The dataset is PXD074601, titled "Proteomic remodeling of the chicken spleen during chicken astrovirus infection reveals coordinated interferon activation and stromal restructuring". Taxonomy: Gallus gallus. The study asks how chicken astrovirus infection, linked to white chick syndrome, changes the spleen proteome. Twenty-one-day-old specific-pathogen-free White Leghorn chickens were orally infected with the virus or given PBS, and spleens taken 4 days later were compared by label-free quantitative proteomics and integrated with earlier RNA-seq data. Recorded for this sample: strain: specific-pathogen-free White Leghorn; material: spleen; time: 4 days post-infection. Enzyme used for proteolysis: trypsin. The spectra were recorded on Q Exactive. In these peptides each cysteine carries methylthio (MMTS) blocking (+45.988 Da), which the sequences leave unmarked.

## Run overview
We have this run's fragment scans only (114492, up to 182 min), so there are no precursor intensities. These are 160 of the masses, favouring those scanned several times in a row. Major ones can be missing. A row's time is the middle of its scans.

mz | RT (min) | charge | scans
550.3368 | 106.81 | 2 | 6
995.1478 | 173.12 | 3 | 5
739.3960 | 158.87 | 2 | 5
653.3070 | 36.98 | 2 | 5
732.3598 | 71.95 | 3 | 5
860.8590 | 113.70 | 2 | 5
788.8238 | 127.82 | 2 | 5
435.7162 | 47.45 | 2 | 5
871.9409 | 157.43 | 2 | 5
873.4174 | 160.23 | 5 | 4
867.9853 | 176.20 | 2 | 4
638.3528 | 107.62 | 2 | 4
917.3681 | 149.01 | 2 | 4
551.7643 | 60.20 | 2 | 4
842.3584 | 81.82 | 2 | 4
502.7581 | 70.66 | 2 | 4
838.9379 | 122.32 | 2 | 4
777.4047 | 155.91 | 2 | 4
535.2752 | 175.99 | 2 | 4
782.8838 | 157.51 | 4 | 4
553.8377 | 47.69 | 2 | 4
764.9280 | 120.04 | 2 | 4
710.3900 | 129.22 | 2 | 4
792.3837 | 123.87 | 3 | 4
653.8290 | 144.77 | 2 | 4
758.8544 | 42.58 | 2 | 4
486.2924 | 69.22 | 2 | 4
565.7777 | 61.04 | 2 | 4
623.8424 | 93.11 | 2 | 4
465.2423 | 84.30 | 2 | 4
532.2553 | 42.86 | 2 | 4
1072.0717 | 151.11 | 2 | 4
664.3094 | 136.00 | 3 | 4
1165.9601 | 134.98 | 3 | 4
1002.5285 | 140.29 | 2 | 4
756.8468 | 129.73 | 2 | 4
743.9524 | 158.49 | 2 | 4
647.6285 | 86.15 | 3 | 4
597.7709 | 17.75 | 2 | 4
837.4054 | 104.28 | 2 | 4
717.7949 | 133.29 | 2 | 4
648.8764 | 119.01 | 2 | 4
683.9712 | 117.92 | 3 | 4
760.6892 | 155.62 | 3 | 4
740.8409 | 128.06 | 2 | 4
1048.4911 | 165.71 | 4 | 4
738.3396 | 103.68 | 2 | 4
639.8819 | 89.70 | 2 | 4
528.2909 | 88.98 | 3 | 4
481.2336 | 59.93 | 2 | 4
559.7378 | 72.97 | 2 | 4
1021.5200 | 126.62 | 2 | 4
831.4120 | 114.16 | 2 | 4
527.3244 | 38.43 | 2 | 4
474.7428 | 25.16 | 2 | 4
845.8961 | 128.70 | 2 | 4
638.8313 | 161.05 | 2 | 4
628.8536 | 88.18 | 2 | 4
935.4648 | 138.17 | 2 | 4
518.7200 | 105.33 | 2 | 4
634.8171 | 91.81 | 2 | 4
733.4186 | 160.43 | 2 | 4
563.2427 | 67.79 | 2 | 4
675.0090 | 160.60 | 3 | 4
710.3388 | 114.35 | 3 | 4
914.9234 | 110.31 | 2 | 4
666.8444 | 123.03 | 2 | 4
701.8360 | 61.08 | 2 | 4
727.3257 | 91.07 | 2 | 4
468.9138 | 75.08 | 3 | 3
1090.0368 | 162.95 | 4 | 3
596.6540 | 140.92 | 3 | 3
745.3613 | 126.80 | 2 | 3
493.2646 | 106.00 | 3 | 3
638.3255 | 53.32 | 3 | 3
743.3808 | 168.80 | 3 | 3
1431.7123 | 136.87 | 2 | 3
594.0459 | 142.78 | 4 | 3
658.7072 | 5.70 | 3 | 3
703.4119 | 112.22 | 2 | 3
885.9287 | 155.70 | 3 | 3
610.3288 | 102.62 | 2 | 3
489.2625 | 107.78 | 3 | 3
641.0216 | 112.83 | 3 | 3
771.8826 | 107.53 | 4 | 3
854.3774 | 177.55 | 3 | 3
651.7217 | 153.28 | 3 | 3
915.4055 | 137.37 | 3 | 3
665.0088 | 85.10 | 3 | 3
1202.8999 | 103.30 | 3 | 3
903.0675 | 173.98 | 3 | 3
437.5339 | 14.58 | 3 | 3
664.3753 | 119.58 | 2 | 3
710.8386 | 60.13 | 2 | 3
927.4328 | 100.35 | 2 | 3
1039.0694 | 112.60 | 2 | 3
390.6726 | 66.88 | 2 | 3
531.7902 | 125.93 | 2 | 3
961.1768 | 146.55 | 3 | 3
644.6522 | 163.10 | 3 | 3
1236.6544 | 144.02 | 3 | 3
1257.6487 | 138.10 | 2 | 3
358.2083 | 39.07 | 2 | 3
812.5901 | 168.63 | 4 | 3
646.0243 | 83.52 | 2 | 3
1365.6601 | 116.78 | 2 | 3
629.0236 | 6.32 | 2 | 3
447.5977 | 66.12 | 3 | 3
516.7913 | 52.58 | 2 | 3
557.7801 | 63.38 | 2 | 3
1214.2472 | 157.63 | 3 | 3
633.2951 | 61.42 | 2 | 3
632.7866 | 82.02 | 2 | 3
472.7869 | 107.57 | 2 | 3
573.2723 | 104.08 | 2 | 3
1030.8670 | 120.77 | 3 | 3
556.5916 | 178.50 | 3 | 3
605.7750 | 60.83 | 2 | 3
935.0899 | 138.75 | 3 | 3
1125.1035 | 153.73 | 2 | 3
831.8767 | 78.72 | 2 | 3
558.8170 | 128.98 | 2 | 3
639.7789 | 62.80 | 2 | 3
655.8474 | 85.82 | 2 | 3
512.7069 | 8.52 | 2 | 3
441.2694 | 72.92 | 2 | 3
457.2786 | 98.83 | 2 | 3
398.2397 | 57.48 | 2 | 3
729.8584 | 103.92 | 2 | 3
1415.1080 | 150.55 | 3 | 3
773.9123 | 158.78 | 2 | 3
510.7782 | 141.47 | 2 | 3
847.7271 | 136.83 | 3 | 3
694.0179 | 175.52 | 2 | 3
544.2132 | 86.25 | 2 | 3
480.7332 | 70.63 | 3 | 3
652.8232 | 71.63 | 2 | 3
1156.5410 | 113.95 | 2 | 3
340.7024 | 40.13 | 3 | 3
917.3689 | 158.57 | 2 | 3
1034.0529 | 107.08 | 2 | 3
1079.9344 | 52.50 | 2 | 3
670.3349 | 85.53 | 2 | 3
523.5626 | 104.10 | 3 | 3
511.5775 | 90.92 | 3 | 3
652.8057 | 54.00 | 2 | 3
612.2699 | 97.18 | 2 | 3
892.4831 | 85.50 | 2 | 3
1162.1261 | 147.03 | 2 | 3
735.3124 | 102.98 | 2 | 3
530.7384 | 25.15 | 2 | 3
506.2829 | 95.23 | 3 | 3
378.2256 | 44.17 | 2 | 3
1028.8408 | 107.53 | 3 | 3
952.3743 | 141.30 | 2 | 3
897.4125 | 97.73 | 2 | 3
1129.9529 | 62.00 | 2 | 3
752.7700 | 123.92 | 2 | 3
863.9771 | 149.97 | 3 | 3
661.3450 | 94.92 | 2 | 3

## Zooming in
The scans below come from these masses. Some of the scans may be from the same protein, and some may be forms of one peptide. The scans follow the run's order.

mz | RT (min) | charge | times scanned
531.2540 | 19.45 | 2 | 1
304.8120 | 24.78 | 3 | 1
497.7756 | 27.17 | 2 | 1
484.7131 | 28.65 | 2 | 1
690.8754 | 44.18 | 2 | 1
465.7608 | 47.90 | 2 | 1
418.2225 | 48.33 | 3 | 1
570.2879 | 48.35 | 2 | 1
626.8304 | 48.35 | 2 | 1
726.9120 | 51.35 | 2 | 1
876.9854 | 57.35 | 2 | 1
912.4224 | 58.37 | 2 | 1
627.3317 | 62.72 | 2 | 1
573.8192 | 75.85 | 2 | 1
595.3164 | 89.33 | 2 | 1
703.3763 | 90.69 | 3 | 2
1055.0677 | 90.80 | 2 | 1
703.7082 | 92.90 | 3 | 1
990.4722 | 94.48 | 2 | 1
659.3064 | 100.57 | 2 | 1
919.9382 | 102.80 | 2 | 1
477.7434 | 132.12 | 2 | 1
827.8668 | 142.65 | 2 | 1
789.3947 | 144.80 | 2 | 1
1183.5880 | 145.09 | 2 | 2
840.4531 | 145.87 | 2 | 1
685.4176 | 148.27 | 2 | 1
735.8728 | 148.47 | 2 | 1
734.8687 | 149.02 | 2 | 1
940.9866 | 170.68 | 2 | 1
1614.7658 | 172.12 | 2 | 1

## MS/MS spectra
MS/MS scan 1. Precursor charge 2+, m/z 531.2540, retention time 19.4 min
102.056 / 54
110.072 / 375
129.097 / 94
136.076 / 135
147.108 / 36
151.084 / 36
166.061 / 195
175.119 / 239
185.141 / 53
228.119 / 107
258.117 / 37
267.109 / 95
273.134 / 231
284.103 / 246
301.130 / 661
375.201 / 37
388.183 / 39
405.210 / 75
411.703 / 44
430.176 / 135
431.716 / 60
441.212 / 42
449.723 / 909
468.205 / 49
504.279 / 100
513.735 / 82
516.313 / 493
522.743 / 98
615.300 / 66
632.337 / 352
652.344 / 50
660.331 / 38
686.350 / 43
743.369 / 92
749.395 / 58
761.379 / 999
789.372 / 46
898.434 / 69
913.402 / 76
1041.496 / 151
Peaks accounted for: y1 = 175.119, y3 = 405.210, y4 = 504.279, y5 = 632.337, y6 = 761.379, y7 = 898.434, y7 2+ = 449.723, b2 = 301.130, b3 = 430.176, y3-NH3 = 388.183, y6-H2O = 743.369, y7-NH3 2+ = 441.212, a2 = 273.134, prec-NH3 2+ = 522.743, int HE = 267.109, imm(E) = 102.056, imm(H) = 110.072, imm(Y) = 136.076
Possible sequences:
#1 YHEQVTER	0.99
Source protein: Prostaglandin reductase 1 (PTGR1, A0A8V0XV85)

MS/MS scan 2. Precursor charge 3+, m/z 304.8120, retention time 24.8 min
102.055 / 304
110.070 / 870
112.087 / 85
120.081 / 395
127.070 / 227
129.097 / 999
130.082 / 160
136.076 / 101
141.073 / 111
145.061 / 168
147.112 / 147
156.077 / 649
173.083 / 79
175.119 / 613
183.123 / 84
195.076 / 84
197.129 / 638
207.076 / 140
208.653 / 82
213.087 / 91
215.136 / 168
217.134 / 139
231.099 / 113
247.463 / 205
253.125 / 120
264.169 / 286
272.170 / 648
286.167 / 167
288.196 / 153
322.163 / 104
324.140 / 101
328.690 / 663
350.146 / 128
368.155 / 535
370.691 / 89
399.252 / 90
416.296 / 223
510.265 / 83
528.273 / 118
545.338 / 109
Peaks accounted for: y1 = 156.077, y3 = 368.155, y5 2+ = 322.163, y6 2+ = 370.691, y6 3+ = 247.463, y3-H2O = 350.146, a2 = 145.061, imm(H) = 110.070, imm(F) = 120.081
Possible sequences:
#1 DGPFKPDH	0.98
Source protein: adenosylhomocysteinase (AHCY, A0A8V0ZZJ0)

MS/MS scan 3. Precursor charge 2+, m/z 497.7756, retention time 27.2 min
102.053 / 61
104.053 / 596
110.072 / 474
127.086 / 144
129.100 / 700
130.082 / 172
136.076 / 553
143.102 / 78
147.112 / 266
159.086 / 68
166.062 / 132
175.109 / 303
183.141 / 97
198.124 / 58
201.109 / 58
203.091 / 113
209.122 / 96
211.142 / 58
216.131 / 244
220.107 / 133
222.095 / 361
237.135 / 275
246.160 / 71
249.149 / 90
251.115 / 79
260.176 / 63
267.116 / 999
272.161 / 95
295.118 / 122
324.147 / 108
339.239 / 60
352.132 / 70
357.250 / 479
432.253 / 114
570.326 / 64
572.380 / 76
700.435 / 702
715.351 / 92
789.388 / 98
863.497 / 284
Peaks accounted for: y1 = 147.112, y3 = 357.250, y5 = 572.380, y7 = 700.435, y8 = 863.497, y8 2+ = 432.253, b3 = 352.132, y3-H2O = 339.239, a2 = 267.116, int PL = 211.142, imm(M) = 104.053, imm(Y) = 136.076
Possible sequences:
#1 MYGASKPLK	0.99
Source protein: adenosylhomocysteinase (AHCY, A0A8V0ZZJ0)

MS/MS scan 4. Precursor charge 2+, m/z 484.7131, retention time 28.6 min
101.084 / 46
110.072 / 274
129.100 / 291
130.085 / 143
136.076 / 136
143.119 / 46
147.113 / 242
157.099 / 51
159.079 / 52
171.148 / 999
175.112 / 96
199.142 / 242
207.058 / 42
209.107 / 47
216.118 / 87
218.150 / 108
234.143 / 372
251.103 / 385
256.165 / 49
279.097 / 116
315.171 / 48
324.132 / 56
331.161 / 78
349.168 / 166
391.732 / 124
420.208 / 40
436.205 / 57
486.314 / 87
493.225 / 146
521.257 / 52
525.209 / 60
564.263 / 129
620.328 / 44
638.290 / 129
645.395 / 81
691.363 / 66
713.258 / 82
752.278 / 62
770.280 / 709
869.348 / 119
Peaks accounted for: y1 = 147.113, y2 = 234.143, y3 = 349.168, y4 = 436.205, y5 = 493.225, y6 = 564.263, y7 = 713.258, y8 = 770.280, y9 = 869.348, b2 = 199.142, b3 = 256.165, y1-NH3 = 130.085, y3-H2O = 331.161, a2 = 171.148, int VG = 157.099
Possible sequences:
#1 VVGCAGSDSK	0.99
Source protein: Prostaglandin reductase 1 (PTGR1, A0A8V0XV85)

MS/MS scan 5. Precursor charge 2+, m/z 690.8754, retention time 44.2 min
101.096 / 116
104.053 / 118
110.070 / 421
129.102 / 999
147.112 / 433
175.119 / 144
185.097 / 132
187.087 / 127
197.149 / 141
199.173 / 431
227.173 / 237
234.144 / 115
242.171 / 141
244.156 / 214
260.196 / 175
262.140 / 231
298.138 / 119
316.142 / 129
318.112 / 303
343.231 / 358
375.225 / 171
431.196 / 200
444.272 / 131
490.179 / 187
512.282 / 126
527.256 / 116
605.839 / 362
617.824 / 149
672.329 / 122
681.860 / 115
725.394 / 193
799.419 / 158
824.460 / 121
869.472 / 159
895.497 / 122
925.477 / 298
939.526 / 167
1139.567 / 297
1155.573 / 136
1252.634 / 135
Peaks accounted for: y1 = 147.112, y2 = 262.140, y3 = 375.225, y4 = 512.282, y7 = 725.394, y8 = 824.460, y9 = 895.497, y11 = 1139.567, b9 = 869.472, b12 2+ = 617.824, y1-H2O = 129.102, imm(H) = 110.070
Possible sequences:
#1 KLDEAVAAAHLDK	0.99
Source protein: adenosylhomocysteinase (AHCY, A0A8V0ZZJ0)

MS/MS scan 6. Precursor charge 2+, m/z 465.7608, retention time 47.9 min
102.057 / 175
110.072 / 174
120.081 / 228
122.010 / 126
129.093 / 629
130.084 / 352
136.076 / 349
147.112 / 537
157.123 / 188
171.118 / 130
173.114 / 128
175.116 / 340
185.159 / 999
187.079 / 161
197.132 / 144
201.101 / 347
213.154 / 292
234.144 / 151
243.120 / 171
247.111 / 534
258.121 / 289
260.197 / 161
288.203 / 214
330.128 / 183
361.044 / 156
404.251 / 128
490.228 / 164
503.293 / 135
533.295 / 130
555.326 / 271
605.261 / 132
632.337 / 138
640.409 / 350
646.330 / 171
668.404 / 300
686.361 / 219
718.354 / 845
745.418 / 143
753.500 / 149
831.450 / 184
Peaks accounted for: y1 = 147.112, y6 = 718.354, y7 = 831.450, y1-NH3 = 130.084
Possible sequences:
#1 VLAEELEK	0.55
Source protein: TNF alpha induced protein 2 (TNFAIP2, A0A8V0YSZ0), if the peptide is right

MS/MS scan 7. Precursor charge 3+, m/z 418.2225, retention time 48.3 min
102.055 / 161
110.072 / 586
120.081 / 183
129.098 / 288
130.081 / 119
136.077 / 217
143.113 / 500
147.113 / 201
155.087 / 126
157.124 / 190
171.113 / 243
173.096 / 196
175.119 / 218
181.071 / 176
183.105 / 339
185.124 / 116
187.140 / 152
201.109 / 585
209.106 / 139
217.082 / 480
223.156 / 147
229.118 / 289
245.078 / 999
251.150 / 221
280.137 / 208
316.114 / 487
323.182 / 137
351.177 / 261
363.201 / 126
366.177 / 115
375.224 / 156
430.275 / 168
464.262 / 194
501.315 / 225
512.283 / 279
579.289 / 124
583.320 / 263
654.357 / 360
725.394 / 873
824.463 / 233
Compared with scan 5, the neutral mass is about 128.09 Da lighter. Recurring here: scan 5's y1, y3, y4, y7 and y8.
Peaks accounted for: y1 = 147.113, y3 = 375.224, y4 = 512.283, y5 = 583.320, y6 = 654.357, y7 = 725.394, y7 2+ = 363.201, y8 = 824.463, b2 = 229.118, int DEA = 316.114, int AAAH = 351.177, int HLD = 366.177, imm(E) = 102.055, imm(H) = 110.072
Possible sequences:
#1 LDEAVAAAHLDK	0.99
Source protein: adenosylhomocysteinase (AHCY, A0A8V0ZZJ0)

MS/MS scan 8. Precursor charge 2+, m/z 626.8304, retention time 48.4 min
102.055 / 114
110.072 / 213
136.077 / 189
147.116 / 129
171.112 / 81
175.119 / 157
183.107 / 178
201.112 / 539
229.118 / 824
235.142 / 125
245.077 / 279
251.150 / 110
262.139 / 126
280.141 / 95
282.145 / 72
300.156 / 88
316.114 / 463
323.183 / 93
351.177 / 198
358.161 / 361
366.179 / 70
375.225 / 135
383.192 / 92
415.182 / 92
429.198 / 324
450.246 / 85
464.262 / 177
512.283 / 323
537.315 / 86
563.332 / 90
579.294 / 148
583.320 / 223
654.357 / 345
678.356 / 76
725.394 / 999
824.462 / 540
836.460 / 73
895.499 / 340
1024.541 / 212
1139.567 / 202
The same neutral mass as scan 7, in a different charge state and at about the same time. Recurring here: that scan's b2, y3, y4, y5, y6, y7 and y8.
Peaks accounted for: y2 = 262.139, y3 = 375.225, y4 = 512.283, y5 = 583.320, y6 = 654.357, y7 = 725.394, y8 = 824.462, y9 = 895.499, y10 = 1024.541, y11 = 1139.567, b2 = 229.118, b3 = 358.161, b4 = 429.198, int AV = 171.112, int DE = 245.077, int HL = 251.150, int AAH = 280.141, int EAV-H2O = 282.145, int EAV = 300.156, int DEA = 316.114, int AAAH = 351.177, int HLD = 366.179, int DEAV = 415.182, imm(E) = 102.055, imm(H) = 110.072
Possible sequences:
#1 LDEAVAAAHLDK	0.99
Source protein: adenosylhomocysteinase (AHCY, A0A8V0ZZJ0)

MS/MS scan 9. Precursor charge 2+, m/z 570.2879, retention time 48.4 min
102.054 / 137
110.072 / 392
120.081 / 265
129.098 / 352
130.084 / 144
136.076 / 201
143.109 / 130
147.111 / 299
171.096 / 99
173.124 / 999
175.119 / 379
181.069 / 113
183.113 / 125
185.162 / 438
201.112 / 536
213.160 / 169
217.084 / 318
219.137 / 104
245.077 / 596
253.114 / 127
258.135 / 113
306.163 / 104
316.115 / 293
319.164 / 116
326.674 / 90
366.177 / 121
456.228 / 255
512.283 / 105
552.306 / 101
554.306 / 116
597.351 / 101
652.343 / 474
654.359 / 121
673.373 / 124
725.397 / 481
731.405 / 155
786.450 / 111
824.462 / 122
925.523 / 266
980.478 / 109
Against scan 7, this peptide measures about 113.08 Da lighter. The peaks in common include that scan's y1, y4, y6, y7 and y8.
Peaks accounted for: y1 = 147.111, y4 = 512.283, y6 = 654.359, y7 = 725.397, y8 = 824.462, b2 = 245.077, b3 = 316.115, y1-NH3 = 130.084, y6-NH3 2+ = 319.164, a2 = 217.084, int HLD = 366.177, imm(E) = 102.054, imm(H) = 110.072
Possible sequences:
#1 DEAVAAAHLDK	0.99
Source protein: adenosylhomocysteinase (AHCY, A0A8V0ZZJ0)

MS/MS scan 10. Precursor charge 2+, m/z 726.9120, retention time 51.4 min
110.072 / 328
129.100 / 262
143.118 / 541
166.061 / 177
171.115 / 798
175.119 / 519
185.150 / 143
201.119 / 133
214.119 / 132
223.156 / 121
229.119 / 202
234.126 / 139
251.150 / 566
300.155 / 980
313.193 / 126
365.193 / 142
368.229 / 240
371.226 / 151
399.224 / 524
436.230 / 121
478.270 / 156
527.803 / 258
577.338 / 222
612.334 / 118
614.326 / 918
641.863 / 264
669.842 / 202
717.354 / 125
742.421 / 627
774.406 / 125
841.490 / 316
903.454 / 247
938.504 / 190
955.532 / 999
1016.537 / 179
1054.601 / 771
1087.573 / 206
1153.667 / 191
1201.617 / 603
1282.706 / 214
Peaks accounted for: y1 = 175.119, y5 = 614.326, y6 = 742.421, y7 = 841.490, y8 = 955.532, y8 2+ = 478.270, y9 = 1054.601, y9 2+ = 527.803, y10 = 1153.667, y10 2+ = 577.338, y11 = 1282.706, y11 2+ = 641.863, b2 = 171.115, b3 = 300.155, b4 = 399.224, b6 = 612.334, y8-NH3 = 938.504, a2 = 143.118, a4 = 371.226, int VN = 214.119, int VE = 229.119
Possible sequences:
#1 AVEVVNVKPQVDR	0.99
Source protein: adenosylhomocysteinase (AHCY, A0A8V0ZZJ0)

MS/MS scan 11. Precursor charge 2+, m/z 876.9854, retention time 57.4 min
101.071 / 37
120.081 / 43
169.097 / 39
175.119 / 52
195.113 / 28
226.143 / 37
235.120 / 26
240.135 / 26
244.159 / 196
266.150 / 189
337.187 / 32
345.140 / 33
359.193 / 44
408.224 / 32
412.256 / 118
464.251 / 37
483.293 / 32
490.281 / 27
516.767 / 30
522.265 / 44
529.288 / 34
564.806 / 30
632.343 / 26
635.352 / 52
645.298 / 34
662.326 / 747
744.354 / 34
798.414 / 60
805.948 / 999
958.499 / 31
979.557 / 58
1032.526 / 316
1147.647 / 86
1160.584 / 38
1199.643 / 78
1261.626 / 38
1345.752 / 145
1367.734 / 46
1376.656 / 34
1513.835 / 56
Peaks accounted for: y4 = 412.256, y5 = 483.293, y11 = 979.557, y11 2+ = 490.281, y13 = 1147.647, y15 = 1345.752, y17 = 1513.835, y18 2+ = 805.948, b3 = 240.135, b4 = 337.187, b5 = 408.224, b14 = 1199.643, int AP = 169.097, int PP = 195.113, int APP = 266.150, int PPAPT = 464.251
Possible sequences:
#1 AAPPAPTPAPASAVAAPAPK	0.90
Source protein: Coiled-coil-helix-coiled-coil-helix domain containing 2 (CHCHD2, A0A8V1AJS4)

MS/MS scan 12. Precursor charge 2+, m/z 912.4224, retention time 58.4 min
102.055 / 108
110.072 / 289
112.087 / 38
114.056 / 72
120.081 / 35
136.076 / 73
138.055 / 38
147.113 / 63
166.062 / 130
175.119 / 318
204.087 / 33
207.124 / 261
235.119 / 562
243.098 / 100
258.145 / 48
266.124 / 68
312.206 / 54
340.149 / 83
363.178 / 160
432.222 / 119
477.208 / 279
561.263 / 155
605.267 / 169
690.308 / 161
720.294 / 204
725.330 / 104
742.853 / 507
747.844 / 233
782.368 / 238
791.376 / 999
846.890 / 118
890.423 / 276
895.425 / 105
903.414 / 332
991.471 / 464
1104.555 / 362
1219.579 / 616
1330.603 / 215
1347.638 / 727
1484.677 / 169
Peaks accounted for: y1 = 175.119, y3 = 432.222, y4 = 561.263, y5 = 690.308, y7 = 890.423, y8 = 991.471, y9 = 1104.555, y10 = 1219.579, y11 = 1347.638, y12 2+ = 742.853, y13 2+ = 791.376, b1 = 114.056, b2 = 243.098, b3 = 340.149, b4 = 477.208, b5 = 605.267, b6 = 720.294, y11-NH3 = 1330.603, y13-H2O 2+ = 782.368, y14-H2O 2+ = 846.890, prec-H2O 2+ = 903.414, int PH-CO = 207.124, int PH = 235.119, int HQ = 266.124, int PHQ = 363.178, imm(E) = 102.055, imm(H) = 110.072, imm(R-NH3) = 112.087
Possible sequences:
#1 (ac)-AEPHQDITTVEEQER	0.99
Source protein: Microtubule-associated protein (MAPT, A0A8V1A2K7)

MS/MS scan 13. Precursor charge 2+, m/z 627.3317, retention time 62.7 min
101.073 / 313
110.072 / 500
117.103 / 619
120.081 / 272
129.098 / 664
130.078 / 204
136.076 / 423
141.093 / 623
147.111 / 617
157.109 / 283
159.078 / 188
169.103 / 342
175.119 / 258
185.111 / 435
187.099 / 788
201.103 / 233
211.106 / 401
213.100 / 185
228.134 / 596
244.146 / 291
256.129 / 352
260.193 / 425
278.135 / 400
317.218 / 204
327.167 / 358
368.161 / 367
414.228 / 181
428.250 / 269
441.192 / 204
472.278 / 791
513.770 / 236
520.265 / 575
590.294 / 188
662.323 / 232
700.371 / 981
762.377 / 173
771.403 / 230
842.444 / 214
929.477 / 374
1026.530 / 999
Peaks accounted for: y1 = 147.111, y2 = 260.193, y4 = 472.278, y6 = 700.371, y7 = 771.403, y8 = 842.444, y9 = 929.477, y10 = 1026.530, y10 2+ = 513.770, b2 = 228.134, b2-NH3 = 211.106, int PSA = 256.129, int PSAA = 327.167
Possible sequences:
#1 VQPSAAPMPDLK	0.99
Source protein: Microtubule-associated protein (MAPT, A0A8V1A2K7)

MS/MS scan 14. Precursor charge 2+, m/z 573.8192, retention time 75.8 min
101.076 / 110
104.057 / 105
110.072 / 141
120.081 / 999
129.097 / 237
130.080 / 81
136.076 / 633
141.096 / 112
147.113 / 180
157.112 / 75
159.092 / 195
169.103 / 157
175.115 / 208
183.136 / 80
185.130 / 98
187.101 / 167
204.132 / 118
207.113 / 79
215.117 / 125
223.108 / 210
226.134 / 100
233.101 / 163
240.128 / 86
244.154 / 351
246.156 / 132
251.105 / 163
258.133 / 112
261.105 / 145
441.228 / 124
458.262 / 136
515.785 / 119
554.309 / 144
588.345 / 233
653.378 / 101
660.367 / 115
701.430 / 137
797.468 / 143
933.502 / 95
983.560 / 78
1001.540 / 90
Peaks accounted for: y1 = 147.113, y7 = 797.468, y9 = 983.560, b2 = 251.105, a2 = 223.108, int GVHF = 441.228, imm(H) = 110.072, imm(F) = 120.081, imm(Y) = 136.076
Possible sequences:
#1 YSVGVHFLPK	0.90
Source protein: adenosylhomocysteinase (AHCY, A0A8V0ZZJ0)

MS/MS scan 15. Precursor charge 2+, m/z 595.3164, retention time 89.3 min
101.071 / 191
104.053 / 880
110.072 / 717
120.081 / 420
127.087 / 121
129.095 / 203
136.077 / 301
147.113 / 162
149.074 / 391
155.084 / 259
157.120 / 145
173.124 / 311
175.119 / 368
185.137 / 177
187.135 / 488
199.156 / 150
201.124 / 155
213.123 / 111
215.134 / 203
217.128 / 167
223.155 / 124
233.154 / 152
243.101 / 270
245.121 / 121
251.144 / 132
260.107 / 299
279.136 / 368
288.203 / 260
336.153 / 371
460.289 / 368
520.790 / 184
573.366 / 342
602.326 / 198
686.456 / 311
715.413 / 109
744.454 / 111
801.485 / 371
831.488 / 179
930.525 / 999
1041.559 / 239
Peaks accounted for: y1 = 175.119, y4 = 460.289, y5 = 573.366, y6 = 686.456, y7 = 801.485, y8 = 930.525, b2 = 260.107, y9-NH3 = 1041.559, y9-H2O 2+ = 520.790, imm(Q) = 101.071, imm(M) = 104.053
Possible sequences:
#1 MQEDLITLAR	0.99
Source protein: Calcium voltage-gated channel auxiliary subunit alpha2delta 1 (CACNA2D1, A0A3Q2TVT0)

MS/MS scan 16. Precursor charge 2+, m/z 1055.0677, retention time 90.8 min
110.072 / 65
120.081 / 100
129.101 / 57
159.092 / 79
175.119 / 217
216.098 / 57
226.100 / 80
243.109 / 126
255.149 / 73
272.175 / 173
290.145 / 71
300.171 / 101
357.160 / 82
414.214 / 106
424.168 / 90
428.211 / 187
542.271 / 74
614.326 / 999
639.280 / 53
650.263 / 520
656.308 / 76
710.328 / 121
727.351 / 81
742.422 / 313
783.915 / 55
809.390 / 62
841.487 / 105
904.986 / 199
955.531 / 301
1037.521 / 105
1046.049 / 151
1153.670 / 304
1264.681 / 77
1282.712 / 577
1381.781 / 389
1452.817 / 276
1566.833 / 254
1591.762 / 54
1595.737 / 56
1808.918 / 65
Peaks accounted for: y1 = 175.119, y2 = 290.145, y5 = 614.326, y6 = 742.422, y7 = 841.487, y8 = 955.531, y10 = 1153.670, y11 = 1282.712, y12 = 1381.781, y13 = 1452.817, y16 2+ = 904.986, b2 = 300.171, b3 = 414.214, b4 = 542.271, b6 = 727.351, b6-NH3 = 710.328, b7-NH3 = 809.390, a2 = 272.175, prec-NH3 2+ = 1046.049, int NQ = 243.109, imm(W) = 159.092
Possible sequences:
#1 WLNQNAVEVVNVKPQVDR as its M+1 isotope	0.99
Source protein: adenosylhomocysteinase (AHCY, A0A8V0ZZJ0)

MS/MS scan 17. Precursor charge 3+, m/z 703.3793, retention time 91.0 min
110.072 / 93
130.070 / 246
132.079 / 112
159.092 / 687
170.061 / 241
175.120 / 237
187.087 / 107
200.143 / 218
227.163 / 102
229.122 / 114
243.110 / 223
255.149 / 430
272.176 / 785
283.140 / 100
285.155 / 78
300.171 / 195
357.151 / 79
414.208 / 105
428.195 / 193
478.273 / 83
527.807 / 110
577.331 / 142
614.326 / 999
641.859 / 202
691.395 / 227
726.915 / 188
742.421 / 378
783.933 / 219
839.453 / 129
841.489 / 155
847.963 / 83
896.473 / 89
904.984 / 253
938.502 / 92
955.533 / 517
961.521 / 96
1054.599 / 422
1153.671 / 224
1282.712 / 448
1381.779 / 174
Compared with scan 10, the neutral mass is about 655.31 Da heavier. Shared peaks include scan 10's y7, y8, y8 2+, y9, y9 2+, y10, y11 and y11 2+. Shifted by that mass, divided by the ion's charge: scan 10's y10 2+ to 904.984 (y16 2+ here).
Peaks accounted for: y1 = 175.120, y5 = 614.326, y6 = 742.421, y7 = 841.489, y8 = 955.533, y8 2+ = 478.273, y9 = 1054.599, y9 2+ = 527.807, y10 = 1153.671, y11 = 1282.712, y11 2+ = 641.859, y12 = 1381.779, y12 2+ = 691.395, y13 2+ = 726.915, y14 2+ = 783.933, y15 2+ = 847.963, y16 2+ = 904.984, y17 2+ = 961.521, b2 = 300.171, y8-NH3 = 938.502, y15-NH3 2+ = 839.453, y16-NH3 2+ = 896.473, a2 = 272.176, int NQ = 243.110, int NAV = 285.155, int NQN = 357.151, imm(W) = 159.092
Possible sequences:
#1 WLNQNAVEVVNVKPQVDR	0.99
Source protein: adenosylhomocysteinase (AHCY, A0A8V0ZZJ0)

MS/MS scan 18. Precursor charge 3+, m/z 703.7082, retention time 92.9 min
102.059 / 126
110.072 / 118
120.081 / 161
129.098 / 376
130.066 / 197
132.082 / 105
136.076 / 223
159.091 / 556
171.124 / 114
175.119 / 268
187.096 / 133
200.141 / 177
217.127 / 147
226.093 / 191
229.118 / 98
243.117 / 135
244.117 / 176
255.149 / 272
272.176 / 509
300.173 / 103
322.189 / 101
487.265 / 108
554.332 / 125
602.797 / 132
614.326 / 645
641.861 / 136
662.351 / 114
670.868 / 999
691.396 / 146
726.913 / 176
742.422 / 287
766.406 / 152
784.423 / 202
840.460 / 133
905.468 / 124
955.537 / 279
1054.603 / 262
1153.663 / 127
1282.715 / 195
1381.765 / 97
Relative to scan 17, the neutral mass is about 0.99 Da heavier. Recurring here: scan 17's y6, y8, y9, y10, y11, y11 2+, y12 2+ and y13 2+. Moved by the same mass, divided by the ion's charge: that scan's y14 2+ to 784.423, y16 2+ to 905.468.
Peaks accounted for: y1 = 175.119, y5 = 614.326, y6 = 742.422, y8 = 955.537, y9 = 1054.603, y10 = 1153.663, y11 = 1282.715, y11 2+ = 641.861, y12 2+ = 691.396, y13 2+ = 726.913, y14 2+ = 784.423, y16 2+ = 905.468, b2 = 300.173, a2 = 272.176, int VE = 229.118, imm(W) = 159.091
Possible sequences:
#1 WLNQN(deam)AVEVVNVKPQVDR	0.85
#2 WLN(deam)QNAVEVVNVKPQVDR	0.15
Source protein: adenosylhomocysteinase (AHCY, A0A8V0ZZJ0)

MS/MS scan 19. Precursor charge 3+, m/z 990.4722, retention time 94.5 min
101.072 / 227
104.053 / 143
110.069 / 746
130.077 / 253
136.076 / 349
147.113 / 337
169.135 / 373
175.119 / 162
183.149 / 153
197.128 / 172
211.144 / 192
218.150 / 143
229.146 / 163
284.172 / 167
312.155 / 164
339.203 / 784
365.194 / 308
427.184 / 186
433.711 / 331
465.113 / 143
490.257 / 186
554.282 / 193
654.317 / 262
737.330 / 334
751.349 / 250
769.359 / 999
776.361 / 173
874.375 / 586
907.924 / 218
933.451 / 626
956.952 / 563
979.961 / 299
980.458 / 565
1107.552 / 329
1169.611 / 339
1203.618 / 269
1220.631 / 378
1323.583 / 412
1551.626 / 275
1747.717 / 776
Peaks accounted for: y1 = 147.113, y2 = 218.150, y7 = 737.330, y9 = 933.451, y15 = 1551.626, y17 = 1747.717, y17 2+ = 874.375, b3 = 365.194, b7 = 769.359, b8 2+ = 433.711, b9 2+ = 490.257, b10 = 1107.552, b10 2+ = 554.282, b11 = 1220.631, b7-H2O = 751.349, b11-NH3 = 1203.618, a1 = 101.072, int VP-CO = 169.135, int PL-CO = 183.149, int VP = 197.128, int PL = 211.144, int PVD = 312.155, int PLQ = 339.203, int PVDD = 427.184, imm(H) = 110.069, imm(Y) = 136.076
Possible sequences:
#1 QHVPSGYPLQIPVDDGSDEPVSETSDAK as its M+2 isotope	0.90
Source protein: Microtubule-associated protein (MAPT, A0A8V1A2K7)

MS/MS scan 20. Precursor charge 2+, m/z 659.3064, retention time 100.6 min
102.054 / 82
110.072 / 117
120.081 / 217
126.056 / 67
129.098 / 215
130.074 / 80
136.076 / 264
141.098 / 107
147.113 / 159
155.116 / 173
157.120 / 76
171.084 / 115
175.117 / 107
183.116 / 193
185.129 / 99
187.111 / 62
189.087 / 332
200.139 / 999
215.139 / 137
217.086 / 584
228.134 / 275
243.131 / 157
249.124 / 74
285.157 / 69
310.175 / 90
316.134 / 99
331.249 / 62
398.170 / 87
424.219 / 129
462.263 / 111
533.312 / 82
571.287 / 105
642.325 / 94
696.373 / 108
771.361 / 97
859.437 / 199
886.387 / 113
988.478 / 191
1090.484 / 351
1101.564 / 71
Peaks accounted for: y1 = 147.113, y2 = 310.175, y3 = 424.219, y4 = 571.287, y5 = 642.325, y6 = 771.361, y7 = 886.387, y9 = 1090.484, b2 = 228.134, b3 = 285.157, a2 = 200.139, imm(E) = 102.054, imm(F) = 120.081, imm(Y) = 136.076
Possible sequences:
#1 NIGFDEAFNYK	0.99
Source protein: Prostaglandin reductase 1 (PTGR1, A0A8V0XV85)
Likely also present: SEIEYYAMLAK/2 at m/z 659.32, with y5 = 533.312, y6 = 696.373, y7 = 859.437, y8 = 988.478, y9 = 1101.564

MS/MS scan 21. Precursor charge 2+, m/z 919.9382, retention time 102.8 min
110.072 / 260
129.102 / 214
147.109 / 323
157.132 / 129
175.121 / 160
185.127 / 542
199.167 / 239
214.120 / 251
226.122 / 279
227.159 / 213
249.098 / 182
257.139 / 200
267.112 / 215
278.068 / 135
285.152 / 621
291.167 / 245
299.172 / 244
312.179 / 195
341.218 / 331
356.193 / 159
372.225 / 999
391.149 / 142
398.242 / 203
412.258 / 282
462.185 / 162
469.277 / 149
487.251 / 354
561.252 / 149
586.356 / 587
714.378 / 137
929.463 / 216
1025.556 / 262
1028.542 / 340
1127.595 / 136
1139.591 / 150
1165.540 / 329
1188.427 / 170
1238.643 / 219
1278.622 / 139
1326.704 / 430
Peaks accounted for: y3 = 372.225, y10 = 1165.540, y11 = 1278.622, b2 = 185.127, b6 = 561.252, y1-H2O = 129.102, a2 = 157.132
Possible sequences:
#1 IAVCGAISQYNDSVPQK	0.75
Source protein: Prostaglandin reductase 1 (PTGR1, A0A8V0XV85), if the peptide is right

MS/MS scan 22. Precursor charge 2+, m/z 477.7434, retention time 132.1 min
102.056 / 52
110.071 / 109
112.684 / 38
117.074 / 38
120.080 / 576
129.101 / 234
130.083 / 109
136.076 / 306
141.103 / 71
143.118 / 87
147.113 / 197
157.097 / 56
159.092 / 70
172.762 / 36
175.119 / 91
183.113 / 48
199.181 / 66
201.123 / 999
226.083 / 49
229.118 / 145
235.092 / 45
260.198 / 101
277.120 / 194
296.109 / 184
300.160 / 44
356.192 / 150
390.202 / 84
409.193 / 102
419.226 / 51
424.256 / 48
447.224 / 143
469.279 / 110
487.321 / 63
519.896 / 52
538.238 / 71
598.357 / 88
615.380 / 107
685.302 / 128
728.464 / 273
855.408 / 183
Peaks accounted for: y1 = 147.113, y2 = 296.109, y3 = 409.193, y4 = 538.238, y5 = 685.302, y7 = 855.408, b2 = 157.097, a2 = 129.101, int LFE = 390.202, int GLFE = 447.224, imm(E) = 102.056, imm(F) = 120.080
Possible sequences:
#1 VGLFEICK	0.99
Source protein: Prostaglandin reductase 1 (PTGR1, A0A8V0XV85)

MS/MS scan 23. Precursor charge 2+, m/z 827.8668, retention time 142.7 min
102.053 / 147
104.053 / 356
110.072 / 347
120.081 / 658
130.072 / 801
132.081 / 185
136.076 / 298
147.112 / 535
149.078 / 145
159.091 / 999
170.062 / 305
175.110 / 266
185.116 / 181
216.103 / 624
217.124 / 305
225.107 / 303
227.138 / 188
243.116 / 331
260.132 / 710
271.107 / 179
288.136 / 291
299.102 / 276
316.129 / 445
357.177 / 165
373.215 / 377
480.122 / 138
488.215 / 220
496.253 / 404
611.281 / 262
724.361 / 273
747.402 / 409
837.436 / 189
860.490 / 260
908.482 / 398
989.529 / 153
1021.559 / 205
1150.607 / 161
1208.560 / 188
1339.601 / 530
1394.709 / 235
Peaks accounted for: y1 = 147.112, y6 = 747.402, y7 = 860.490, y8 = 989.529, y11 = 1339.601, b2 = 316.129, a2 = 288.136, int NEI = 357.177, int ECSN = 480.122, int NEIM = 488.215, imm(E) = 102.053, imm(M) = 104.053, imm(W) = 159.091
Possible sequences:
#1 WECSNEIMNEIIK	0.90
Source protein: TNF alpha induced protein 2 (TNFAIP2, A0A8V0YSZ0)

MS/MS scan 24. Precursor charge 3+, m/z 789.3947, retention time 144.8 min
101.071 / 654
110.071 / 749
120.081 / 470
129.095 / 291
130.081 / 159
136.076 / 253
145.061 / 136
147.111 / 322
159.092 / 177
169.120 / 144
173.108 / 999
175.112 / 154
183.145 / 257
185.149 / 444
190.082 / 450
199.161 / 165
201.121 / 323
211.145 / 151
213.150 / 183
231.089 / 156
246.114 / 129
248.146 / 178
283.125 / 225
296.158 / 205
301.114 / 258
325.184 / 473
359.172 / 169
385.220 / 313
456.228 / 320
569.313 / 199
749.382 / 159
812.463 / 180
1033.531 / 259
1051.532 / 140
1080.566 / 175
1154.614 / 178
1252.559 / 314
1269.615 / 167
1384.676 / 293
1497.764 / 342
Peaks accounted for: y1 = 147.111, y3 = 385.220, y7 = 812.463, y11 = 1154.614, y13 = 1384.676, y14 = 1497.764, y14 2+ = 749.382, y19 2+ = 1033.531, b3 = 301.114, y10-NH3 = 1080.566, b12-NH3 = 1252.559, a2 = 145.061, int PLNM = 456.228, int PLNMI = 569.313, imm(Q) = 101.071, imm(H) = 110.071
Possible sequences:
#1 DGQPLNMILDDGGDLTNLVHTK	0.90
Source protein: adenosylhomocysteinase (AHCY, A0A8V0ZZJ0)

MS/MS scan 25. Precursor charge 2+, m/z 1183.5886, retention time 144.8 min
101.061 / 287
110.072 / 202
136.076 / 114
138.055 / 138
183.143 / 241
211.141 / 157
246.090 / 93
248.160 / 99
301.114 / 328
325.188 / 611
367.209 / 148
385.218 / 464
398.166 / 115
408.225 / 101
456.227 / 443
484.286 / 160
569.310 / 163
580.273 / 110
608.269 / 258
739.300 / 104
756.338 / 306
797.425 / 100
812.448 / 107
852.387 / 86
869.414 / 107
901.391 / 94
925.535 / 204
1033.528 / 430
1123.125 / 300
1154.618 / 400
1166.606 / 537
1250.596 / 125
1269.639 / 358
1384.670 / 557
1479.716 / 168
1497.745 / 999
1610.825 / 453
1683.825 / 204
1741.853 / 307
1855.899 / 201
The same neutral mass as scan 24, in a different charge state and at about the same time. Recurring here: that scan's b3, y3, y7, y11, y13, y14 and y19 2+.
Peaks accounted for: y2 = 248.160, y3 = 385.218, y4 = 484.286, y7 = 812.448, y8 = 925.535, y11 = 1154.618, y12 = 1269.639, y13 = 1384.670, y14 = 1497.745, y15 = 1610.825, y16 = 1741.853, y17 = 1855.899, y19 2+ = 1033.528, b3 = 301.114, b4 = 398.166, b7 = 756.338, b8 = 869.414, y3-H2O = 367.209, y11-NH3 2+ = 569.310, y14-H2O = 1479.716, y15-NH3 2+ = 797.425, b6-NH3 = 608.269, b7-NH3 = 739.300, b8-NH3 = 852.387, int NM = 246.090, int PLN = 325.188, int PLNM = 456.227, imm(H) = 110.072
Possible sequences:
#1 DGQPLNMILDDGGDLTNLVHTK	0.99
Source protein: adenosylhomocysteinase (AHCY, A0A8V0ZZJ0)

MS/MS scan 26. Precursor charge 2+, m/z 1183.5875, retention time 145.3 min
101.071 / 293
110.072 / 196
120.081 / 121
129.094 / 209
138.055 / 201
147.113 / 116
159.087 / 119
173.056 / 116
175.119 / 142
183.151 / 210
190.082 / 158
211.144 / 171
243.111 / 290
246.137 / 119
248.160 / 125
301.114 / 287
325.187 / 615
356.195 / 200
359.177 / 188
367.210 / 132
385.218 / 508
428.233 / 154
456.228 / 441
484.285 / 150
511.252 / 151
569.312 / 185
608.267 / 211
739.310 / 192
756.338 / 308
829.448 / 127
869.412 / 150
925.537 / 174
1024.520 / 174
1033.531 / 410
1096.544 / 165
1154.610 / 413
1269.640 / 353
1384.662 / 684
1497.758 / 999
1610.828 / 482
The same neutral mass as scan 24, in a different charge state. Shared peaks include that scan's b3, y1, y3, y11, y13, y14 and y19 2+.
Peaks accounted for: y1 = 147.113, y2 = 248.160, y3 = 385.218, y4 = 484.285, y8 = 925.537, y11 = 1154.610, y12 = 1269.640, y13 = 1384.662, y14 = 1497.758, y15 = 1610.828, y19 2+ = 1033.531, b2 = 173.056, b3 = 301.114, b5 = 511.252, b7 = 756.338, b8 = 869.412, y3-H2O = 367.210, y19-H2O 2+ = 1024.520, b6-NH3 = 608.267, b7-NH3 = 739.310, int PL-CO = 183.151, int PL = 211.144, int PLN = 325.187, int PLNM = 456.228, int PLNMI = 569.312, imm(Q) = 101.071, imm(H) = 110.072
Possible sequences:
#1 DGQPLNMILDDGGDLTNLVHTK	0.99
Source protein: adenosylhomocysteinase (AHCY, A0A8V0ZZJ0)

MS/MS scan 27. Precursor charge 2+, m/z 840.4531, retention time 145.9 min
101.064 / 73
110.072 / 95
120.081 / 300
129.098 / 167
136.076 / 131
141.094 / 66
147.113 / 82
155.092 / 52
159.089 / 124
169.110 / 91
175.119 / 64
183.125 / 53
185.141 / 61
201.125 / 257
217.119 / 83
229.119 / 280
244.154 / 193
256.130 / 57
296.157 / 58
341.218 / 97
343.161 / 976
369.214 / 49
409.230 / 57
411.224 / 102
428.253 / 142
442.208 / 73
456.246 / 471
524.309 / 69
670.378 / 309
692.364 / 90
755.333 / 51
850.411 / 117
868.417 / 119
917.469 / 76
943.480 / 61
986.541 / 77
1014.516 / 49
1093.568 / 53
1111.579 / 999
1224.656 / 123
Peaks accounted for: y1 = 147.113, y6 = 670.378, y10 = 1111.579, y11 = 1224.656, b2 = 229.119, b3 = 343.161, b4 = 456.246, y10-H2O = 1093.568, a2 = 201.125, a4 = 428.253, int PAS = 256.130, int LNL = 341.218, int LPAS = 369.214, int PASW = 442.208, imm(W) = 159.089
Possible sequences:
#1 DLNLLPASWPESLPK	0.99
Source protein: Prostaglandin reductase 1 (PTGR1, A0A8V0XV85)

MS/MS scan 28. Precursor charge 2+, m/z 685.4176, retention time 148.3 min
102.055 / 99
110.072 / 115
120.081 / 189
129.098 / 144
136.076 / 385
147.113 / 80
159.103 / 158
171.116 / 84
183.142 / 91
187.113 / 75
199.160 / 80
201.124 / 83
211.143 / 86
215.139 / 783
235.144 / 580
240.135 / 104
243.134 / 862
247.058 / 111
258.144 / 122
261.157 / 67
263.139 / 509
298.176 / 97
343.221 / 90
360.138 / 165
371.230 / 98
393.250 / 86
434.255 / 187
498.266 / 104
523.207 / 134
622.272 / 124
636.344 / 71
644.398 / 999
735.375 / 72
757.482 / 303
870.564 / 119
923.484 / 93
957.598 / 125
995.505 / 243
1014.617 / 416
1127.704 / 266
Peaks accounted for: y1 = 147.113, y6 = 644.398, y7 = 757.482, y8 = 870.564, y9 = 957.598, y10 = 1014.617, y11 = 1127.704, b2 = 243.134, a2 = 215.139, int SL = 201.124, int LP = 211.143, int LGS-H2O = 240.135, int LGS = 258.144, int PLS = 298.176, int LGSL = 371.230, imm(E) = 102.055
Possible sequences:
#1 LELGSLLPLSLSK	0.99
Source protein: TNF alpha induced protein 2 (TNFAIP2, A0A8V0YSZ0)

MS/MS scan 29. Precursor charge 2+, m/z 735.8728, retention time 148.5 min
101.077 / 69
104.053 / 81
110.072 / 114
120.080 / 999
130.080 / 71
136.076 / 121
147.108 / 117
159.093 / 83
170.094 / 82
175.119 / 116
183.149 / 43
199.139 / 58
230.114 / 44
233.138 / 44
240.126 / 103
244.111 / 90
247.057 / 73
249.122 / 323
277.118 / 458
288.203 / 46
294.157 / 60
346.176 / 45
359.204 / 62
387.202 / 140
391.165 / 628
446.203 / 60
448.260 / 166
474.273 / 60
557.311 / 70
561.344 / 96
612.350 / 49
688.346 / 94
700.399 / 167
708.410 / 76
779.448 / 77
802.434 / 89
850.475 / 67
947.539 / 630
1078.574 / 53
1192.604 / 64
Peaks accounted for: y4 = 448.260, y5 = 561.344, y6 = 708.410, y7 = 779.448, y9 = 947.539, y9 2+ = 474.273, y10 = 1078.574, b2 = 277.118, b3 = 391.165, a2 = 249.122, int PAAF = 387.202, int PAAFIG = 557.311, imm(M) = 104.053, imm(F) = 120.080
Possible sequences:
#1 FENMPAAFIGMLK as its M+2 isotope	0.99
Source protein: Prostaglandin reductase 1 (PTGR1, A0A8V0XV85)

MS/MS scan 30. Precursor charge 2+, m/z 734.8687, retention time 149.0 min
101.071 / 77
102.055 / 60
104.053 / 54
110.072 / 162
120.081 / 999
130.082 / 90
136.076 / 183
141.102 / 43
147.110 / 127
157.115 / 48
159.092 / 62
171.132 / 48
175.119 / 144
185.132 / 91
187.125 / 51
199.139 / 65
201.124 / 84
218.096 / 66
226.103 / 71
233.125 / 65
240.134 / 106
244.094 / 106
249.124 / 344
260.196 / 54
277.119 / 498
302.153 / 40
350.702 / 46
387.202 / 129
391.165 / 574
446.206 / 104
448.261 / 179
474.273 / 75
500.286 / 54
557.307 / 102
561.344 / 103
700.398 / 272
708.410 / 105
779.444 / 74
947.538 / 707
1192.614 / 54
Peaks accounted for: y1 = 147.110, y2 = 260.196, y4 = 448.261, y5 = 561.344, y6 = 708.410, y7 = 779.444, y9 = 947.538, y9 2+ = 474.273, y11 = 1192.614, b2 = 277.119, b3 = 391.165, a2 = 249.124, int PAA = 240.134, int EN = 244.094, int IGM = 302.153, int PAAF = 387.202, int PAAFI = 500.286, int PAAFIG = 557.307, imm(E) = 102.055, imm(M) = 104.053, imm(F) = 120.081
Possible sequences:
#1 FENMPAAFIGMLK	0.99
Source protein: Prostaglandin reductase 1 (PTGR1, A0A8V0XV85)

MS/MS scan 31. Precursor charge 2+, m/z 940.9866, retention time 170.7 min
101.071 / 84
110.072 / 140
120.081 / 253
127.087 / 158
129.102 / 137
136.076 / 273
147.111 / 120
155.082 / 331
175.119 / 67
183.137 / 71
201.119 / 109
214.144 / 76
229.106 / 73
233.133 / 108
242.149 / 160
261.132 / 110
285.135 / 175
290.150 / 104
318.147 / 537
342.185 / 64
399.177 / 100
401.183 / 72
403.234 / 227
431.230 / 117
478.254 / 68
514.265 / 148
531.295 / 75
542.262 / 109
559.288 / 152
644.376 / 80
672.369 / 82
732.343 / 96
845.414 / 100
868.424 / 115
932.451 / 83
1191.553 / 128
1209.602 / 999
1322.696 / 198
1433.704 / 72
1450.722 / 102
Peaks accounted for: y1 = 147.111, y7 = 868.424, y10 = 1209.602, y11 = 1322.696, y12 = 1450.722, b2 = 155.082, b3 = 318.147, b4 = 431.230, b5 = 559.288, b6 = 672.369, y1-H2O = 129.102, y2-NH3 = 261.132, y12-NH3 = 1433.704, b5-NH3 = 542.262, a2 = 127.087, a3 = 290.150, a4 = 403.234, a5 = 531.295, a6 = 644.376, int IQ = 242.149, int IPM = 342.185, int PMIFNE = 732.343, imm(Q) = 101.071, imm(F) = 120.081, imm(Y) = 136.076
Possible sequences:
#1 GPYIQIPMIFNELSMK	0.90
Source protein: Prostaglandin reductase 1 (PTGR1, A0A8V0XV85)

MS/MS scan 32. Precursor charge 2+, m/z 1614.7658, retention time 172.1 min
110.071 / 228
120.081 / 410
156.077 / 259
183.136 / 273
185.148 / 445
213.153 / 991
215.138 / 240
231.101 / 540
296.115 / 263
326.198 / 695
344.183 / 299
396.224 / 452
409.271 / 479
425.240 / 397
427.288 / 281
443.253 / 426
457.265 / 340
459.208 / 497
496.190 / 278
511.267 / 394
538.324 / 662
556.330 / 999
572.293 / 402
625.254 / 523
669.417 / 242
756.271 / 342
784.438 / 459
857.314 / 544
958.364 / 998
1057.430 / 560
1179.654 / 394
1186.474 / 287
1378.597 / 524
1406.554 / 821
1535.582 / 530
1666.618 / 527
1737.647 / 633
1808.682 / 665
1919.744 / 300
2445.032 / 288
Peaks accounted for: y4 = 496.190, y6 = 756.271, y7 = 857.314, y8 = 958.364, y9 = 1057.430, y10 = 1186.474, y12 = 1406.554, y13 = 1535.582, y14 = 1666.618, y15 = 1737.647, y16 = 1808.682, y22 = 2445.032, b4 = 427.288, b5 = 556.330, b6 = 669.417, b7 = 784.438, b11 = 1179.654, y17-NH3 = 1919.744, b4-H2O = 409.271, b5-H2O = 538.324, int IT = 215.138, int PINA = 396.224, int IITE = 457.265, int TEID = 459.208
Possible sequences:
#1 VIITEIDPINALQAAMEGYEVTTMEEACK	0.99
Source protein: adenosylhomocysteinase (AHCY, A0A8V0ZZJ0)

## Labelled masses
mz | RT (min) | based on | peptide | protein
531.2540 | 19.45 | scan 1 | YHEQVTER | PTGR1
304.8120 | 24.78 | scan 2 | DGPFKPDH | AHCY
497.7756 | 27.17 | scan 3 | MYGASKPLK | AHCY
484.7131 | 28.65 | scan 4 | VVGCAGSDSK | PTGR1
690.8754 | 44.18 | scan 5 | KLDEAVAAAHLDK | AHCY
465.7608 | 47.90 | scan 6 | VLAEELEK (uncertain) | TNFAIP2, if the peptide is right
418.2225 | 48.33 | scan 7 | LDEAVAAAHLDK | AHCY
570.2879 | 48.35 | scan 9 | DEAVAAAHLDK | AHCY
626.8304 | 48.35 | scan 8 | LDEAVAAAHLDK | AHCY
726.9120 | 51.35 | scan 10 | AVEVVNVKPQVDR | AHCY
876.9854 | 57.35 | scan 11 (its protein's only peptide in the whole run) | AAPPAPTPAPASAVAAPAPK | CHCHD2 (rests on one peptide)
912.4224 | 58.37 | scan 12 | (ac)-AEPHQDITTVEEQER | MAPT
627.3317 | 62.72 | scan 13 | VQPSAAPMPDLK | MAPT
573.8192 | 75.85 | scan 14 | YSVGVHFLPK | AHCY
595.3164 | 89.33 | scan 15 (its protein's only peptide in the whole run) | MQEDLITLAR | CACNA2D1 (rests on one peptide)
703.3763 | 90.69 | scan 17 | WLNQNAVEVVNVKPQVDR | AHCY
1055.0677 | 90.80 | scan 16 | WLNQNAVEVVNVKPQVDR as its M+1 isotope | AHCY
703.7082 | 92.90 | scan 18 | WLNQN(deam)AVEVVNVKPQVDR (site uncertain) | AHCY
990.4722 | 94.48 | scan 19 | QHVPSGYPLQIPVDDGSDEPVSETSDAK as its M+2 isotope | MAPT
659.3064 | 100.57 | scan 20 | NIGFDEAFNYK | PTGR1
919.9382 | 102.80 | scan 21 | IAVCGAISQYNDSVPQK (uncertain) | PTGR1, if the peptide is right
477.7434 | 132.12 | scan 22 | VGLFEICK | PTGR1
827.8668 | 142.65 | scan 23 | WECSNEIMNEIIK | TNFAIP2
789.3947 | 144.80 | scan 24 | DGQPLNMILDDGGDLTNLVHTK | AHCY
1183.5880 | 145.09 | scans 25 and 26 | DGQPLNMILDDGGDLTNLVHTK | AHCY
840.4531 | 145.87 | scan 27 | DLNLLPASWPESLPK | PTGR1
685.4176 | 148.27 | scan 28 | LELGSLLPLSLSK | TNFAIP2
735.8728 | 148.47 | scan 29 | FENMPAAFIGMLK as its M+2 isotope | PTGR1
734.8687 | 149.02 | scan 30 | FENMPAAFIGMLK | PTGR1
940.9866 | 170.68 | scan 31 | GPYIQIPMIFNELSMK | PTGR1
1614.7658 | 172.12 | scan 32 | VIITEIDPINALQAAMEGYEVTTMEEACK | AHCY

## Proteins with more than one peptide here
- Scans 1, 4, 20, 22, 27, 29, 30 and 31: 7 peptides of Prostaglandin reductase 1 (PTGR1, A0A8V0XV85). These scans cover residues 150-164, 180-187, 218-227, 233-243, 302-317 and 346-366 of its 377 residues. Scan 21 may belong here too.
- Scans 2, 3, 5, 7, 8, 9, 10, 14, 16, 17, 18, 24, 25, 26 and 32: 10 peptides of adenosylhomocysteinase (AHCY, A0A8V0ZZJ0). These scans cover residues 38-46, 122-143, 240-268, 311-328, 367-389 and 410-417 of its 420 residues.
- Scans 12, 13 and 19: 3 peptides of Microtubule-associated protein (MAPT, A0A8V1A2K7). These scans cover residues 2-44 and 577-588 of its 806 residues.
- Scans 23 and 28: 2 peptides of TNF alpha induced protein 2 (TNFAIP2, A0A8V0YSZ0). These scans cover residues 335-347 and 519-531 of its 688 residues. Scan 6 may belong here too.